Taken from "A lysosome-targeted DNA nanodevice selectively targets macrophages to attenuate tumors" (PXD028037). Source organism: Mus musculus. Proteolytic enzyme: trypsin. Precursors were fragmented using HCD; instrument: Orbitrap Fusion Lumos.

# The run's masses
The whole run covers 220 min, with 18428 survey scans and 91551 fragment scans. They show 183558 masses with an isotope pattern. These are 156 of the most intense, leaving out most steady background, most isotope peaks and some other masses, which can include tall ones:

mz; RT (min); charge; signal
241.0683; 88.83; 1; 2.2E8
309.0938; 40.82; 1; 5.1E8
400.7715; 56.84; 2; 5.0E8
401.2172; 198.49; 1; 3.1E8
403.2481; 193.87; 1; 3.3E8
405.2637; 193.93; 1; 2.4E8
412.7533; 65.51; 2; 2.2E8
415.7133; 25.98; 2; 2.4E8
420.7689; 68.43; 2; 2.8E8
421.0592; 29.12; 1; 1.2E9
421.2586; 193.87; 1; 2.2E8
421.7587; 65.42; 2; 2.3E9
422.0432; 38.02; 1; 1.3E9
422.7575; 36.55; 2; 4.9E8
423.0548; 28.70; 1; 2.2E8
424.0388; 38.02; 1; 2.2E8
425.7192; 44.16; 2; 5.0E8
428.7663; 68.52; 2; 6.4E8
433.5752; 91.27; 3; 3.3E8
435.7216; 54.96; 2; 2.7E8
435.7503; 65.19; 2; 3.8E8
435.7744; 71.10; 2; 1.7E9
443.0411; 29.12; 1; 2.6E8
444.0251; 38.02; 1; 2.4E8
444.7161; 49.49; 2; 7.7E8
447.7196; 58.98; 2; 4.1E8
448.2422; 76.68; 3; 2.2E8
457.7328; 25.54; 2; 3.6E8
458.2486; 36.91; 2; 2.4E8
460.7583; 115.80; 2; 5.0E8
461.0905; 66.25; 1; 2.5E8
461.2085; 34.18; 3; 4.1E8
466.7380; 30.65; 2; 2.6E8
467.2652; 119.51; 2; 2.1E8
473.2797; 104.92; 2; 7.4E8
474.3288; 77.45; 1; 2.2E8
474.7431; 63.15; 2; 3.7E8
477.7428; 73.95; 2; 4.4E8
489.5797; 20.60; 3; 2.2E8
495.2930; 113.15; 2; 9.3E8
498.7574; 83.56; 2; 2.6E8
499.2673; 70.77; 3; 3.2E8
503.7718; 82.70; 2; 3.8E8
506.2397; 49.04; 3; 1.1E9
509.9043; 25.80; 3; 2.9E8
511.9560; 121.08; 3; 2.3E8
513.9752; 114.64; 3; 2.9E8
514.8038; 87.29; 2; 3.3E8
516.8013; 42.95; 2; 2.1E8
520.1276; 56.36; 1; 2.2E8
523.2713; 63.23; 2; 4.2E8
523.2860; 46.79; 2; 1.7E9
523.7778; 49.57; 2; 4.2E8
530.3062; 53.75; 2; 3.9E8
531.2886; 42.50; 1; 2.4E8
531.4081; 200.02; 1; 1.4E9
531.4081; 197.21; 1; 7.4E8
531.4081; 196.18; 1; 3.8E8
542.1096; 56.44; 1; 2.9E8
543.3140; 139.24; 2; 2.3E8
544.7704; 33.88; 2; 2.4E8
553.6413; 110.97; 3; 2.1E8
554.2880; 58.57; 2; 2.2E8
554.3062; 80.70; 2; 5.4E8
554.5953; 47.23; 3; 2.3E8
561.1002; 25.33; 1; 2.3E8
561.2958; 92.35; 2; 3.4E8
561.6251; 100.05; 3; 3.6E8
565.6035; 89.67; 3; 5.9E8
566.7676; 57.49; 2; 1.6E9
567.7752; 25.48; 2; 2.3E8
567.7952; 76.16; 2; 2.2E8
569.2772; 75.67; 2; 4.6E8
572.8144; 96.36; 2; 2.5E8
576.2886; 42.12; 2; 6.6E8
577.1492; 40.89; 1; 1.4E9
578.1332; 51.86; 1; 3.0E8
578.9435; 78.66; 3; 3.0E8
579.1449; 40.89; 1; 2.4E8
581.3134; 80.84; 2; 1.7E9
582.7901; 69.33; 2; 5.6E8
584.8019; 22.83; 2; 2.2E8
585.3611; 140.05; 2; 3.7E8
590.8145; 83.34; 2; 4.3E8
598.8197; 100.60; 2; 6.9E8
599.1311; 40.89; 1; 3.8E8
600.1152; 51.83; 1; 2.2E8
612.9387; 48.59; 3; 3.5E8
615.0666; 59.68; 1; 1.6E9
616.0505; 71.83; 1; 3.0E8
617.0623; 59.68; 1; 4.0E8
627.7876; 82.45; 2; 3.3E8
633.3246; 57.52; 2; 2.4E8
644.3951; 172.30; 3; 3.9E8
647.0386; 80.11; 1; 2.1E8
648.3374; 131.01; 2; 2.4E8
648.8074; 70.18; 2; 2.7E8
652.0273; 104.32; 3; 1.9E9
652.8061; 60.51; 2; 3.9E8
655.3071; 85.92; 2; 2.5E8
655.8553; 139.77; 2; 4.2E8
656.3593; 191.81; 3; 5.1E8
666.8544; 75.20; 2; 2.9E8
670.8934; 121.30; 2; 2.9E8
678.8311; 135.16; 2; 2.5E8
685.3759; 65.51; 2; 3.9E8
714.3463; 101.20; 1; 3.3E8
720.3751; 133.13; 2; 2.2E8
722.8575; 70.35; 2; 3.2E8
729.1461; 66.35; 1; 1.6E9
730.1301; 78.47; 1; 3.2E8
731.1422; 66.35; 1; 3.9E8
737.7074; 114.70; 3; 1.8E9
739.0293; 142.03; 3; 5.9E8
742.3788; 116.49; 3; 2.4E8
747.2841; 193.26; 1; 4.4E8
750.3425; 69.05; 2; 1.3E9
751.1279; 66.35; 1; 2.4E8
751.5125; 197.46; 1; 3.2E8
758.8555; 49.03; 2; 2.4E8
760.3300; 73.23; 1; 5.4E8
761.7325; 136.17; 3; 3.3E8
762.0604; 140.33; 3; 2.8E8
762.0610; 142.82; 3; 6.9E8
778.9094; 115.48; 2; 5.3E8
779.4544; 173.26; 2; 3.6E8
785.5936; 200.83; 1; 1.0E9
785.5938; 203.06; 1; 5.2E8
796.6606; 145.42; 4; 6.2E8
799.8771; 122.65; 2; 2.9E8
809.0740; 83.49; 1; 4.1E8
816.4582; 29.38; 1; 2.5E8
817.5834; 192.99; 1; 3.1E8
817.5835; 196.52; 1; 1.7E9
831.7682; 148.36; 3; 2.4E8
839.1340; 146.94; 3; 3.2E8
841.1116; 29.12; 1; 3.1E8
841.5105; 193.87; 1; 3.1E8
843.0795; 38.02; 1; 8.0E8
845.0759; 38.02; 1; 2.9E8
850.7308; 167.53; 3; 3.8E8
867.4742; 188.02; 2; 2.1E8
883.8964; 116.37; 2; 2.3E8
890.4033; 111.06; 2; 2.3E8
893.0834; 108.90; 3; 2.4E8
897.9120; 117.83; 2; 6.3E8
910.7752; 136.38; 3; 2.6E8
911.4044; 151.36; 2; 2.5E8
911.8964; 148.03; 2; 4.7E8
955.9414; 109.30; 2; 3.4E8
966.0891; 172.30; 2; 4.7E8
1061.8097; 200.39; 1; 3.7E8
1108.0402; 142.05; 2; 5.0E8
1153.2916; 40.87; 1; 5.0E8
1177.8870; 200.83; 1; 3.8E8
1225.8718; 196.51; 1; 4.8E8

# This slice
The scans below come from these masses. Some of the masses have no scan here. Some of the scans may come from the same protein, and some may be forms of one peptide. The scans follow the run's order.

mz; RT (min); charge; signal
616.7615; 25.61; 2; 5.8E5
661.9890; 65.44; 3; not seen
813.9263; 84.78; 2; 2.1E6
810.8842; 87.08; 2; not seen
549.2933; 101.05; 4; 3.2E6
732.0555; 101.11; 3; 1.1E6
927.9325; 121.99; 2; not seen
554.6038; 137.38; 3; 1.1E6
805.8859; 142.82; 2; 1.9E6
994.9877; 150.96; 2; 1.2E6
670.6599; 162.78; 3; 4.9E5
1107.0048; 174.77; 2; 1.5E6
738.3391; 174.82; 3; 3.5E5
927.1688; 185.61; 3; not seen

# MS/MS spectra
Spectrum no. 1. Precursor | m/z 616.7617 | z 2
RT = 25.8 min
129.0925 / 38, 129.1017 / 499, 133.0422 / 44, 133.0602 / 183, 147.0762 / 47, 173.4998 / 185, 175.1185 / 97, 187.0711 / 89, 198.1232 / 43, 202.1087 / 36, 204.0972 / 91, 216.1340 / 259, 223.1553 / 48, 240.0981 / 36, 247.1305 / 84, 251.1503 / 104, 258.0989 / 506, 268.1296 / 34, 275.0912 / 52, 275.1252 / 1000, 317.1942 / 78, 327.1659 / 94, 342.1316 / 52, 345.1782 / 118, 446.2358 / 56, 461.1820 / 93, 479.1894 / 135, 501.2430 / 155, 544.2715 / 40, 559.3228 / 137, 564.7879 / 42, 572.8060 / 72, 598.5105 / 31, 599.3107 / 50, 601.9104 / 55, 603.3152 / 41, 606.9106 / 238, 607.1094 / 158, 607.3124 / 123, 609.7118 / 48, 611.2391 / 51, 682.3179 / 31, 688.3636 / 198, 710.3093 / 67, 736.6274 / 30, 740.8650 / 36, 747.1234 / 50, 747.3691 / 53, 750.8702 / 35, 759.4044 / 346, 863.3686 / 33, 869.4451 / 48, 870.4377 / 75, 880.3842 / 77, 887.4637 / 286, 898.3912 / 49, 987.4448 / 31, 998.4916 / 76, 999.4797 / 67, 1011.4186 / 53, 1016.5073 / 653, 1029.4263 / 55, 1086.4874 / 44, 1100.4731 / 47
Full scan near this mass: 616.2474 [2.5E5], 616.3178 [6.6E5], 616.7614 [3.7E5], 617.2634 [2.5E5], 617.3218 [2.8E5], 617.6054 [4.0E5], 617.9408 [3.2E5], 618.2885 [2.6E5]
What each peak is:
m/z 133.0602: y1 +N
m/z 204.0972: y2 +A
m/z 611.2391: b6
m/z 710.3093: b7 +V
m/z 898.3912: b9 +ST
m/z 1029.4263: b10 +M
m/z 1100.4731: b11 +A
m/z 187.0711: y2-NH3
m/z 342.1316: b4-H2O
m/z 880.3842: b9-H2O
m/z 1011.4186: b10-H2O
m/z 682.3179: a7
m/z 133.0422: imm(C(cam))
Best match: GAC(+57.02)ANHVSTMAN [75%] or something unlisted [25%]
Source protein: Drebrin-like protein (Dbnl, Q62418), if the peptide is right

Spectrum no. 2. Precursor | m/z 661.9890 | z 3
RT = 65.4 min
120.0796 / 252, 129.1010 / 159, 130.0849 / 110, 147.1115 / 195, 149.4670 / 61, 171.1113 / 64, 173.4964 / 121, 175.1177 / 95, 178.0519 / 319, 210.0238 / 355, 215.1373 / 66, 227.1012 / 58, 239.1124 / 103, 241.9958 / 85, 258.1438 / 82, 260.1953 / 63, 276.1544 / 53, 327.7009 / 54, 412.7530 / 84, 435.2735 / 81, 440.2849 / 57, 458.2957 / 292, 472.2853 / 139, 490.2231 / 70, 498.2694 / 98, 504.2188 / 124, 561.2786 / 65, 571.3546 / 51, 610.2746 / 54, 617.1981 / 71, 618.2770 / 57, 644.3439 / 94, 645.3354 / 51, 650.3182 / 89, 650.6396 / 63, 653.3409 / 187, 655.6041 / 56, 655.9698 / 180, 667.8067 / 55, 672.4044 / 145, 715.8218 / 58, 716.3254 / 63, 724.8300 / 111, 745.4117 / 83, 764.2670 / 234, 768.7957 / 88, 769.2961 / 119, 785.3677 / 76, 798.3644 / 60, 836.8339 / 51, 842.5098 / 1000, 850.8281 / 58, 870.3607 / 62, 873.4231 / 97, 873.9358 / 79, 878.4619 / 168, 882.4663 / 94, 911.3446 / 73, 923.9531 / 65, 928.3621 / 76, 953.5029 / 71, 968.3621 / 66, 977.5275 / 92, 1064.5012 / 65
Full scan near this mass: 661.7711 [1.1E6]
What each peak is:
m/z 147.1115: y1 +K
m/z 276.1544: y2 +E
m/z 878.4619: y7
m/z 977.5275: y8 +V
m/z 873.4231: y15++
m/z 923.9531: y16++ +T
m/z 239.1124: b2 +HT
m/z 870.3607: b8
m/z 504.2188: b9++ +H
m/z 618.2770: b11++ +VE
m/z 667.8067: b12++ +V
m/z 724.8300: b13++ +N
m/z 798.3644: b14++ +F
m/z 129.1010: y1-H2O
m/z 130.0849: y1-NH3
m/z 258.1438: y2-H2O
m/z 715.8218: b13-H2O++
m/z 716.3254: b13-NH3++
m/z 120.0796: imm(F)
Best match: HTSQNTSNHVEVNFLEK [99%]
Source protein: C->U-editing enzyme APOBEC-1 (Apobec1, P51908)
Likely also present: ELQAHGADELLK [z=2] - y2 260.1953, y7 745.4117, y8 882.4663, y9 953.5029, b10 1064.5012

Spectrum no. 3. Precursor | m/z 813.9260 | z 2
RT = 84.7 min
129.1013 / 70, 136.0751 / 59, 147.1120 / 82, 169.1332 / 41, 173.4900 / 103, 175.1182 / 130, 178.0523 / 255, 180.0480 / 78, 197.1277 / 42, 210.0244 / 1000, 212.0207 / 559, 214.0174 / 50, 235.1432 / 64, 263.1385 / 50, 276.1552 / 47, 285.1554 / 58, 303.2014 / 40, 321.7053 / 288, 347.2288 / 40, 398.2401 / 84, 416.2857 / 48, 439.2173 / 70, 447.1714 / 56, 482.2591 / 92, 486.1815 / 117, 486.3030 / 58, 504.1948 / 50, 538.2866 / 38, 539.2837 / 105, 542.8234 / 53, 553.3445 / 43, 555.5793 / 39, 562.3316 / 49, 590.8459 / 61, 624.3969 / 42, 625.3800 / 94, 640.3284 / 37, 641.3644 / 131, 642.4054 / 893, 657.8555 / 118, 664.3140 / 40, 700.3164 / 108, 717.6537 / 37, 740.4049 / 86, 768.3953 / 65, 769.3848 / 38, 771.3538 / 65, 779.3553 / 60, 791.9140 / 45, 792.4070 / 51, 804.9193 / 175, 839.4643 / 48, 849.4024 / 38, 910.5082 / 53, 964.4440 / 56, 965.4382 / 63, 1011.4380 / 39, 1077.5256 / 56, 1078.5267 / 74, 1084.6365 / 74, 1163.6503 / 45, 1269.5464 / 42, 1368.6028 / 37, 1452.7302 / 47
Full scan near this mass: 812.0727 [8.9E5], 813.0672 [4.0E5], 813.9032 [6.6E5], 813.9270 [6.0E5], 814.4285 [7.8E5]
What each peak is:
m/z 175.1182: y1 +R
m/z 642.4054: y5
m/z 562.3316: y10++
m/z 590.8459: y11++ +G
m/z 641.3644: y12++ +T
m/z 447.1714: b4
m/z 504.1948: b5 +G
m/z 700.3164: b7 +PV
m/z 771.3538: b8 +A
m/z 1452.7302: b14
m/z 624.3969: y5-H2O
m/z 625.3800: y5-NH3
m/z 740.4049: y6-NH3
m/z 839.4643: y7-NH3
m/z 910.5082: y8-NH3
m/z 1163.6503: y11-NH3
m/z 486.1815: b5-H2O
m/z 804.9193: precursor-H2O++
m/z 482.2591: int(PVAVD)
Best match: (+42.01)-SSETGPVAVDPTLRR [99%]
Source protein: C->U-editing enzyme APOBEC-1 (Apobec1, P51908)

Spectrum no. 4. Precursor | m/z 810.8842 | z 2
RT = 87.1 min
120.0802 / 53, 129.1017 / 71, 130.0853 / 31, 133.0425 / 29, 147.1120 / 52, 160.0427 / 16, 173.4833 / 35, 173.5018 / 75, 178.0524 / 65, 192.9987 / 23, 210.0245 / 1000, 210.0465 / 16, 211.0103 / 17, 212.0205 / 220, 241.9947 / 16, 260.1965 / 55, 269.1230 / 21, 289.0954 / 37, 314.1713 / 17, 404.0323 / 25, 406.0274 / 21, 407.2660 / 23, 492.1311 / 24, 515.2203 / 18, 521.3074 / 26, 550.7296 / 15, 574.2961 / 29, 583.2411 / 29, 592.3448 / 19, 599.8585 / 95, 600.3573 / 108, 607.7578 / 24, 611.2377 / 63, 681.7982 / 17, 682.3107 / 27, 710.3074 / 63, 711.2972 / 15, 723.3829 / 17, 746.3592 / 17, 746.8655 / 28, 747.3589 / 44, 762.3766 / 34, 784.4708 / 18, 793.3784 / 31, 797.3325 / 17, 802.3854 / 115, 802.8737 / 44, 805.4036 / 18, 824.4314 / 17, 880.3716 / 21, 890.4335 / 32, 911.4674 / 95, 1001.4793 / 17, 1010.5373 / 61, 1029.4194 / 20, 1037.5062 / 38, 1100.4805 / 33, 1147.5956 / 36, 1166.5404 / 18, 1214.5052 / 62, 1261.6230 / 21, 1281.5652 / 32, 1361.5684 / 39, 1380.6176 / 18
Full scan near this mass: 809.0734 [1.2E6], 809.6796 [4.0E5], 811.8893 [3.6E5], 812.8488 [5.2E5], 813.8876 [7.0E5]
What each peak is:
m/z 147.1120: y1 +K
m/z 260.1965: y2 +L
m/z 407.2660: y3 +F
m/z 521.3074: y4 +N
m/z 592.3448: y5 +A
m/z 723.3829: y6 +M
m/z 824.4314: y7 +T
m/z 911.4674: y8 +S
m/z 1010.5373: y9 +V
m/z 1147.5956: y10 +H
m/z 574.2961: y10++
m/z 1261.6230: y11 +N
m/z 746.8655: y13++ +C(+57.02)A
m/z 289.0954: b3 +GAC(+57.02)
m/z 611.2377: b6 +ANH
m/z 710.3074: b7 +V
m/z 797.3325: b8 +S
m/z 1029.4194: b10 +TM
m/z 515.2203: b10++
m/z 1100.4805: b11 +A
m/z 550.7296: b11++
m/z 1214.5052: b12 +N
m/z 607.7578: b12++
m/z 1361.5684: b13 +F
m/z 129.1017: y1-H2O
m/z 130.0853: y1-NH3
m/z 880.3716: b9-H2O
m/z 583.2411: a6
m/z 682.3107: a7
m/z 802.3854: precursor-NH3++
m/z 120.0802: imm(F)
m/z 133.0425: imm(C(cam))
Best match: GAC(+57.02)ANHVSTMANFLK [99%]
Source protein: Drebrin-like protein (Dbnl, Q62418)

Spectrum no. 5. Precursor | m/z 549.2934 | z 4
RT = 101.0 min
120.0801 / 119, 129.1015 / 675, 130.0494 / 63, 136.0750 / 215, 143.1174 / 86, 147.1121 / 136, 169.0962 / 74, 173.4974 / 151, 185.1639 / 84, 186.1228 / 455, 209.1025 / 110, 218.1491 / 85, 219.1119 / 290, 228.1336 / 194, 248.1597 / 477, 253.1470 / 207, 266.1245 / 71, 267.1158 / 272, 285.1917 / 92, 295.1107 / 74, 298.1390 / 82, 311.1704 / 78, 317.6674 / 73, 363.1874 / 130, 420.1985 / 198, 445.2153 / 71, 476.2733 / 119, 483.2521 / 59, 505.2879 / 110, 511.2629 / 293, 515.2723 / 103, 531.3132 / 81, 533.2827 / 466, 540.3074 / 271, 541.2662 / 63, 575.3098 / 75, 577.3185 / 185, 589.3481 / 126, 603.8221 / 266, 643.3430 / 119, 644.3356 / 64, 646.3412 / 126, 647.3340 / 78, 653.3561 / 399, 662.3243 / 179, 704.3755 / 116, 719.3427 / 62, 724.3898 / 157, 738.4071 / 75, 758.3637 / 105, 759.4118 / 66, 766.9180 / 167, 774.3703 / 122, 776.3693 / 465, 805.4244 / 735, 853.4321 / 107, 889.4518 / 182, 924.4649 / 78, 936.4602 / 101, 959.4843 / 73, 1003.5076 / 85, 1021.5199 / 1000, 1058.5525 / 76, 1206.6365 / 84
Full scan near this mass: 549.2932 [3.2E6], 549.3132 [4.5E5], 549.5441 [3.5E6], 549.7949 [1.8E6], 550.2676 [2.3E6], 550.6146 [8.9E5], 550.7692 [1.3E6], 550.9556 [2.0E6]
What each peak is:
m/z 147.1121: y1 +K
m/z 248.1597: y2 +T
m/z 363.1874: y3 +D
m/z 476.2733: y4 +I
m/z 577.3185: y5 +T
m/z 724.3898: y6 +F
m/z 853.4321: y7 +E
m/z 924.4649: y8 +A
m/z 1021.5199: y9 +P
m/z 511.2629: y9++
m/z 575.3098: y10++ +K
m/z 1206.6365: y11 +G
m/z 603.8221: y11++
m/z 653.3561: y12++ +V
m/z 738.4071: y14++ +GL
m/z 766.9180: y15++ +G
m/z 209.1025: b2 +AH
m/z 266.1245: b3 +G
m/z 420.1985: b5 +PG
m/z 533.2827: b6 +L
m/z 662.3243: b7 +E
m/z 719.3427: b8 +G
m/z 776.3693: b9 +G
m/z 889.4518: b10 +L
m/z 129.1015: y1-H2O
m/z 1003.5076: y9-H2O
m/z 515.2723: b6-H2O
m/z 758.3637: b9-H2O
m/z 505.2879: a6
m/z 169.0962: int(PA)
m/z 186.1228: int(GK)
m/z 228.1336: int(GGL)
m/z 285.1917: int(VGK)
m/z 298.1390: int(PAE)
m/z 120.0801: imm(F)
Best match: AHGPGLEGGLVGKPAEFTIDTK [99%]
Source protein: Filamin-B (Flnb, Q80X90)

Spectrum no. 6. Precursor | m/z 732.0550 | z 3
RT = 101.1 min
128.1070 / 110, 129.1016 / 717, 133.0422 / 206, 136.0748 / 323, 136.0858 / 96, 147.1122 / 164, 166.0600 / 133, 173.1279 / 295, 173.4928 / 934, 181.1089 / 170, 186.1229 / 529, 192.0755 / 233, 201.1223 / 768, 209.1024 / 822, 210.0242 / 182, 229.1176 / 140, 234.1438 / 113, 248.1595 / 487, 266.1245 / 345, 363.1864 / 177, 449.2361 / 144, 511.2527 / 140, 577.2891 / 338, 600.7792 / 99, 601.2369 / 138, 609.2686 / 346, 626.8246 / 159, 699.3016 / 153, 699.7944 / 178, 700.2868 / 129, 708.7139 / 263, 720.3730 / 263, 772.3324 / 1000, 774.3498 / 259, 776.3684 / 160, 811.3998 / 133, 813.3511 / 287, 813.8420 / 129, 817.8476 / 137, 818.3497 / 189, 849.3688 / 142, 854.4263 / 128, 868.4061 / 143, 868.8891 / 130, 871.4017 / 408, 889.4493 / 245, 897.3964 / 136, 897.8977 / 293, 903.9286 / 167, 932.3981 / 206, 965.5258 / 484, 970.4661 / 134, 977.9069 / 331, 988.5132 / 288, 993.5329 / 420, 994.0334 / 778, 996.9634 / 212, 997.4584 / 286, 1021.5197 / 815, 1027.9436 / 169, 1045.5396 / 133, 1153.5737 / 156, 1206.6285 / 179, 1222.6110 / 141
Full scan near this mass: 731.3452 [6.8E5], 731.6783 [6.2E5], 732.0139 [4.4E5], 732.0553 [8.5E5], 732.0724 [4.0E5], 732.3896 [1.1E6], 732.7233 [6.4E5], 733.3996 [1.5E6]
Same neutral mass as scan 5, in a different charge state and at about the same time. Shared peaks include that scan's b3, b9, b10, y1, y2, y3, y9 and y11.
What each peak is:
m/z 147.1122: y1 +K
m/z 248.1595: y2 +T
m/z 363.1864: y3 +D
m/z 1021.5197: y9
m/z 1206.6285: y11 +GK
m/z 993.5329: y20++
m/z 209.1024: b2 +AH
m/z 266.1245: b3 +G
m/z 776.3684: b9
m/z 889.4493: b10 +L
m/z 988.5132: b11 +V
m/z 1045.5396: b12 +G
m/z 129.1016: y1-H2O
m/z 181.1089: a2
m/z 511.2527: int(PGLEGG)
m/z 994.0334: y20++ isotope
Best match: AHGPGLEGGLVGKPAEFTIDTK [90%]
Source protein: Filamin-B (Flnb, Q80X90)

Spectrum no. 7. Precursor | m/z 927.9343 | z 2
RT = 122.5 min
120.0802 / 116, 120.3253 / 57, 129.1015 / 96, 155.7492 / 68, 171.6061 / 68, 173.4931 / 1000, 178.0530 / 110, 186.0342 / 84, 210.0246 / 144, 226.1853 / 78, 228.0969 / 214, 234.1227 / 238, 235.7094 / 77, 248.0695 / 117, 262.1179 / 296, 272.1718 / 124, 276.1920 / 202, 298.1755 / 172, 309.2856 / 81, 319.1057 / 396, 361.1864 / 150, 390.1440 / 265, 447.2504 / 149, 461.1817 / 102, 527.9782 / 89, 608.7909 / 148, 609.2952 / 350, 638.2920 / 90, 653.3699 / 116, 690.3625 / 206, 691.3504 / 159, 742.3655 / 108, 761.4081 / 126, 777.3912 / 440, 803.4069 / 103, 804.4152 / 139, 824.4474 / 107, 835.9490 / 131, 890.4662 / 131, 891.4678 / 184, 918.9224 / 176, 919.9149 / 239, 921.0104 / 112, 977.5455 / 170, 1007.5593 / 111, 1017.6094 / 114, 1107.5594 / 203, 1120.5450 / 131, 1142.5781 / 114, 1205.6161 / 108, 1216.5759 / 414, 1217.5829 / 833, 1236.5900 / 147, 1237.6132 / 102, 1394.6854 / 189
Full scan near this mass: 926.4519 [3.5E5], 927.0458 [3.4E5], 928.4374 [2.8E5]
What each peak is:
m/z 272.1718: y2 +PR
m/z 1216.5759: y10
m/z 608.7909: y10++
m/z 262.1179: b2 +NF
m/z 361.1864: b3 +V
m/z 638.2920: b5 +NY
m/z 234.1227: a2
m/z 918.9224: precursor-NH3++
m/z 120.0802: imm(F)
m/z 609.2952: y10++ isotope
m/z 1217.5829: y10 isotope
Best match: NFVNYPPSNEAYWPR selected as M+1 [55%] or something unlisted [45%]
Source protein: C->U-editing enzyme APOBEC-1 (Apobec1, P51908), if the peptide is right

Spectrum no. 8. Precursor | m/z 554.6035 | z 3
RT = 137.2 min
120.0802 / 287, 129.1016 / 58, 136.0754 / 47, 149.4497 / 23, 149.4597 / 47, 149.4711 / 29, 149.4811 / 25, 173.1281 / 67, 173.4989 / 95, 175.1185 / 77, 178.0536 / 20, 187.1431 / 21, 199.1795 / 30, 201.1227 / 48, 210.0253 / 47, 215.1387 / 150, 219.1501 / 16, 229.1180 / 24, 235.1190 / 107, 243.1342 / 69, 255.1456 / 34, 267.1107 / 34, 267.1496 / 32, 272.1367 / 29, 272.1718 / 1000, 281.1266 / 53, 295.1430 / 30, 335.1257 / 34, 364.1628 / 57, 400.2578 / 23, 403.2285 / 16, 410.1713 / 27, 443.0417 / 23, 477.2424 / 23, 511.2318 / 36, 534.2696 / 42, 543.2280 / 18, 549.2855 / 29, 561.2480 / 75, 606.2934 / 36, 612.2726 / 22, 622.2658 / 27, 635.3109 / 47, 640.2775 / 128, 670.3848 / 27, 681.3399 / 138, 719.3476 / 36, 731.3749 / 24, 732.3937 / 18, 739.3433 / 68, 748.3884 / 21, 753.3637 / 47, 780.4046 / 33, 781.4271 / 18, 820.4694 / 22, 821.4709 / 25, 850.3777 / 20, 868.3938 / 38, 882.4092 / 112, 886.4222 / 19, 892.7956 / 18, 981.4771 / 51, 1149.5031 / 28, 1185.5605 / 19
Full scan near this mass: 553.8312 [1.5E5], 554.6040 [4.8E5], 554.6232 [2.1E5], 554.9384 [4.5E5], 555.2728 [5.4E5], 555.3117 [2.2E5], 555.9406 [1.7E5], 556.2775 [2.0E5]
What each peak is:
m/z 175.1185: y1 +R
m/z 272.1718: y2 +P
m/z 534.2696: y4 +FD
m/z 681.3399: y5 +F
m/z 780.4046: y6 +V
m/z 1185.5605: y9 +EFE
m/z 243.1342: b2 +IE
m/z 477.2424: b4 +PH
m/z 606.2934: b5 +E
m/z 753.3637: b6 +F
m/z 882.4092: b7 +E
m/z 981.4771: b8 +V
m/z 255.1456: y2-NH3
m/z 215.1387: a2
m/z 201.1227: int(EV-CO)
m/z 229.1180: int(EV)
m/z 235.1190: int(PH)
m/z 267.1107: int(HE)
m/z 267.1496: int(FF-CO)
m/z 295.1430: int(FF)
m/z 364.1628: int(EPH)
m/z 410.1713: int(FFD)
m/z 511.2318: int(PHEF)
m/z 640.2775: int(PHEFE)
m/z 739.3433: int(PHEFEV)
m/z 120.0802: imm(F)
Best match: IEPHEFEVFFDPR [99%]
Source protein: C->U-editing enzyme APOBEC-1 (Apobec1, P51908)

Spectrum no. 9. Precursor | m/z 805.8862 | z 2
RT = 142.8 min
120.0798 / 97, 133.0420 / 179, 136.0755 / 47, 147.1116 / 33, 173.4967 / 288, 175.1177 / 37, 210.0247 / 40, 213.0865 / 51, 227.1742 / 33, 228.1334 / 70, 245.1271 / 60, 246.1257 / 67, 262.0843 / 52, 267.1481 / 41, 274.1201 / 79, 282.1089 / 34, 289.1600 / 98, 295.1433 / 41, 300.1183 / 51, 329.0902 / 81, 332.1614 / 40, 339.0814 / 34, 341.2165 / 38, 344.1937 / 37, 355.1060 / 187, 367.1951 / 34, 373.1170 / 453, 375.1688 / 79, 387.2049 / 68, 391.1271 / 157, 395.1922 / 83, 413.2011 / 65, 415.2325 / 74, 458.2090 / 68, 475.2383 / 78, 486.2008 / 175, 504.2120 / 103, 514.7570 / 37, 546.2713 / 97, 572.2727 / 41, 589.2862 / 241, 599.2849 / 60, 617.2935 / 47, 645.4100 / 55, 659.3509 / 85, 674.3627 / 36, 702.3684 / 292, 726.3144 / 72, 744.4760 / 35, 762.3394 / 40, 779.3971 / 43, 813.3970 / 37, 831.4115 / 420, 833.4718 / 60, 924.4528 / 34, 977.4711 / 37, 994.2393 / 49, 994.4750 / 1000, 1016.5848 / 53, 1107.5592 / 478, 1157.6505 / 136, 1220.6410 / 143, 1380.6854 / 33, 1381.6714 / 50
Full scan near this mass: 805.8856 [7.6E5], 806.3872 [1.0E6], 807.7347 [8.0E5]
What each peak is:
m/z 175.1177: y1 +R
m/z 289.1600: y3 +GG
m/z 475.2383: y4 +W
m/z 589.2862: y5 +N
m/z 702.3684: y6 +I
m/z 831.4115: y7 +E
m/z 994.4750: y8 +Y
m/z 1107.5592: y9 +L
m/z 1220.6410: y10 +L
m/z 1380.6854: y11 +C(+57.02)
m/z 391.1271: b3 +ETC(+57.02)
m/z 504.2120: b4 +L
m/z 617.2935: b5 +L
m/z 458.2090: y4-NH3
m/z 813.3970: y7-H2O
m/z 213.0865: b2-H2O
m/z 373.1170: b3-H2O
m/z 486.2008: b4-H2O
m/z 599.2849: b5-H2O
m/z 762.3394: b6-H2O
m/z 227.1742: int(LL)
m/z 228.1334: int(IN)
m/z 246.1257: int(C(+57.02)L-CO)
m/z 262.0843: int(TC(+57.02))
m/z 274.1201: int(C(+57.02)L)
m/z 375.1688: int(TC(+57.02)L)
m/z 387.2049: int(C(+57.02)LL)
m/z 133.0420: imm(C(cam))
m/z 136.0755: imm(Y)
Best match: ETC(+57.02)LLYEINWGGR [99%]
Source protein: C->U-editing enzyme APOBEC-1 (Apobec1, P51908)

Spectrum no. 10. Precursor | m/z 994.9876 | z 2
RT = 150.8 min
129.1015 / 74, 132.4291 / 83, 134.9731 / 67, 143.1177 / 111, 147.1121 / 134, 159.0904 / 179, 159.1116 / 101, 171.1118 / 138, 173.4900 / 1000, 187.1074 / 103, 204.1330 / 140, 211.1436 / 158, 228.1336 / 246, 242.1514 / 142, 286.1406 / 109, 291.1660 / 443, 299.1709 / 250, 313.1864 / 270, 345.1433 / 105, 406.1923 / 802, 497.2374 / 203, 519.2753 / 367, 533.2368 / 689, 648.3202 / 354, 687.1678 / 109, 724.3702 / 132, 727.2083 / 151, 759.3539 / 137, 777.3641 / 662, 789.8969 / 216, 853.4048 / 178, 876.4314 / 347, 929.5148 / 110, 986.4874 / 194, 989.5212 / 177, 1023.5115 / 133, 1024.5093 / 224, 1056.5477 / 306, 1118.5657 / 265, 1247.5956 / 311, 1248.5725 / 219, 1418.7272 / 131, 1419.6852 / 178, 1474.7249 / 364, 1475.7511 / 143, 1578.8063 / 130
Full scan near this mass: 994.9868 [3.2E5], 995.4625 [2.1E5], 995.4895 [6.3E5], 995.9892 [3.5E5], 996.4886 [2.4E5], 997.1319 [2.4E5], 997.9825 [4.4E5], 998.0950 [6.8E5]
What each peak is:
m/z 147.1121: y1 +K
m/z 204.1330: y2 +G
m/z 291.1660: y3 +S
m/z 406.1923: y4 +N(+0.98)
m/z 519.2753: y5 +L
m/z 648.3202: y6 +E
m/z 777.3641: y7 +E
m/z 876.4314: y8 +V
m/z 989.5212: y9 +L
m/z 1118.5657: y10 +E
m/z 1247.5956: y11 +E
m/z 1474.7249: y14 +GGL
m/z 171.1118: b2 +VA
m/z 228.1336: b3 +G
m/z 129.1015: y1-H2O
m/z 187.1074: y2-NH3
m/z 759.3539: y7-H2O
m/z 497.2374: b6-H2O
m/z 724.3702: b9-H2O
m/z 853.4048: b10-H2O
m/z 143.1177: a2
Best match: VAGTGEGGLEELVEELN(+0.98)SGK [99%]
Source protein: Drebrin-like protein (Dbnl, Q62418)

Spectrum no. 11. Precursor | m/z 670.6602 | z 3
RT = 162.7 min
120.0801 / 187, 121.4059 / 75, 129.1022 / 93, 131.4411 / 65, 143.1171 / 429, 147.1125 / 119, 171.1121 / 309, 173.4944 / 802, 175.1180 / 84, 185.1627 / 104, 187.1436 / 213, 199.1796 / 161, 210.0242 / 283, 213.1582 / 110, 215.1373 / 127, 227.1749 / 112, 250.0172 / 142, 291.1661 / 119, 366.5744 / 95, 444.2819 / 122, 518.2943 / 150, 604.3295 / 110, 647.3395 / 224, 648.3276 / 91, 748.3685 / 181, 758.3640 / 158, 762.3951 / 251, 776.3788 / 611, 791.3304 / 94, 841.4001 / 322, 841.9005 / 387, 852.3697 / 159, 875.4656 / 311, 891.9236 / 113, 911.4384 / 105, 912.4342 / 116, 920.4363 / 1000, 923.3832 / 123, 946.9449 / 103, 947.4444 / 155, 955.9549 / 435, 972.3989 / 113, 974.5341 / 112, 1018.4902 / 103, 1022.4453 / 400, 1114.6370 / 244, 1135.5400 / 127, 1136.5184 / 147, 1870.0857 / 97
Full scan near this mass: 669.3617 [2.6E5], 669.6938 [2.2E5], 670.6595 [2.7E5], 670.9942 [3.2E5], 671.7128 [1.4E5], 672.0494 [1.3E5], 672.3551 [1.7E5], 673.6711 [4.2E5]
Compared with scan 10, the neutral mass is about 21.00 Da heavier. Recurring here: that scan's b2, y1 and y3.
What each peak is:
m/z 147.1125: y1 +K
m/z 291.1661: y3 +SG
m/z 518.2943: y5 +LN
m/z 647.3395: y6 +E
m/z 776.3788: y7 +E
m/z 748.3685: y14++
m/z 841.4001: y16++ +GE
m/z 891.9236: y17++ +T
m/z 920.4363: y18++ +G
m/z 955.9549: y19++ +A
m/z 171.1121: b2 +VA
m/z 1022.4453: b11
m/z 1135.5400: b12 +L
m/z 129.1022: y1-H2O
m/z 758.3640: y7-H2O
m/z 911.4384: y18-H2O++
m/z 946.9449: y19-H2O++
m/z 947.4444: y19-NH3++
m/z 143.1171: a2
m/z 213.1582: int(LV)
m/z 841.9005: y16++ isotope
Best match: VAGTGEGGLEELVEELNSGK, carrying a sodium ion in place of a proton (+21.982 Da) at an undetermined site [90%]
Source protein: Drebrin-like protein (Dbnl, Q62418)

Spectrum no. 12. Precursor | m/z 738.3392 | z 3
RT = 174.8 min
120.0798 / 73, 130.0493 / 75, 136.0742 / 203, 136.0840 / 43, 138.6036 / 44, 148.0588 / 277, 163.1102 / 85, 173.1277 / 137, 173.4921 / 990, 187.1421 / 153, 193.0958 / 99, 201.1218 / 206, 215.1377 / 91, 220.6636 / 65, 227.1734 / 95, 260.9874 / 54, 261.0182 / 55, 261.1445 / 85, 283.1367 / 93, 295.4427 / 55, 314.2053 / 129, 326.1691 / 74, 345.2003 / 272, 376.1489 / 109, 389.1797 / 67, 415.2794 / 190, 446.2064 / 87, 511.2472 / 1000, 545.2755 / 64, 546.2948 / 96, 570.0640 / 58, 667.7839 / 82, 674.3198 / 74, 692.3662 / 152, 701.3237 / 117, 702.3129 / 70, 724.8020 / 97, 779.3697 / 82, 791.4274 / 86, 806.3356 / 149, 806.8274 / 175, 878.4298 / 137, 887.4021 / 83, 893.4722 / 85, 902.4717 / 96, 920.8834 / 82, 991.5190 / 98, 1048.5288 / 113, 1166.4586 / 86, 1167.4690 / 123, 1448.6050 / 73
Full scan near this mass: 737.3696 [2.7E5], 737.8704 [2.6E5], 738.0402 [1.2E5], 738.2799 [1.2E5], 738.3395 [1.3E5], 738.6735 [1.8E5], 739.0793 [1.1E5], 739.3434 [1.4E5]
What each peak is:
m/z 148.0588: y1 +E
m/z 261.1445: y2 +I
m/z 1166.4586: b11
m/z 667.7839: b13++ +PA
m/z 1448.6050: b14 +N
m/z 724.8020: b14++
m/z 806.3356: b15++ +Y
m/z 130.0493: y1-H2O
m/z 193.0958: a2
m/z 120.0798: imm(F)
m/z 136.0742: imm(Y)
m/z 1167.4690: b11 isotope
Best match: GYGPDGHFGMFPANYVELIE [90%]
Source protein: Drebrin-like protein (Dbnl, Q62418)

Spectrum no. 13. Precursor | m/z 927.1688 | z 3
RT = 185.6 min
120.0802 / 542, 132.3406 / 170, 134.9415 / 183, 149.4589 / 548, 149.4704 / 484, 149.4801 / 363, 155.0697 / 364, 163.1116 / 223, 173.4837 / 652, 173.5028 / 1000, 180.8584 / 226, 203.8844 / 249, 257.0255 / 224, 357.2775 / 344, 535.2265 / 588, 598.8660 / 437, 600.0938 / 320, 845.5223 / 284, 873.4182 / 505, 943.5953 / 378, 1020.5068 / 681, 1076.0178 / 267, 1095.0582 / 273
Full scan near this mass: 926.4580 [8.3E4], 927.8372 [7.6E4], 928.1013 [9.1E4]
What each peak is: no assignments
Best match: not identified

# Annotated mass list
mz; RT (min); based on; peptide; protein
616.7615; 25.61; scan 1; GAC(+57.02)ANHVSTMAN (uncertain); Dbnl, if the peptide is right
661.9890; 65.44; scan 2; HTSQNTSNHVEVNFLEK; Apobec1
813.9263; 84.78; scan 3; (+42.01)-SSETGPVAVDPTLRR; Apobec1
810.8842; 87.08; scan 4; GAC(+57.02)ANHVSTMANFLK; Dbnl
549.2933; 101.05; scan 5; AHGPGLEGGLVGKPAEFTIDTK; Flnb
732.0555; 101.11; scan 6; AHGPGLEGGLVGKPAEFTIDTK; Flnb
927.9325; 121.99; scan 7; NFVNYPPSNEAYWPR selected as M+1 (uncertain); Apobec1, if the peptide is right
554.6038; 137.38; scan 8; IEPHEFEVFFDPR; Apobec1
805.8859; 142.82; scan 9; ETC(+57.02)LLYEINWGGR; Apobec1
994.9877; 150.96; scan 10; VAGTGEGGLEELVEELN(+0.98)SGK; Dbnl
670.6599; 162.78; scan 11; VAGTGEGGLEELVEELNSGK + a sodium ion in place of a proton (+21.982 Da) (site open); Dbnl
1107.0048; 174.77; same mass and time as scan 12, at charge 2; GYGPDGHFGMFPANYVELIE; Dbnl
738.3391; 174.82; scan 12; GYGPDGHFGMFPANYVELIE; Dbnl
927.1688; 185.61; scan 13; unknown; -

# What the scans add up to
- Scans 2, 3, 8 and 9: 4 peptides of C->U-editing enzyme APOBEC-1 (Apobec1, P51908). These scans cover residues 2-16, 18-30, 35-47 and 53-69 of its 229 residues. Scan 7 may belong here too.
- Scans 4, 10, 11 and 12: 3 peptides of Drebrin-like protein (Dbnl, Q62418). These scans cover residues 42-61, 95-109 and 417-436 of its 436 residues. Scan 1 may belong here too.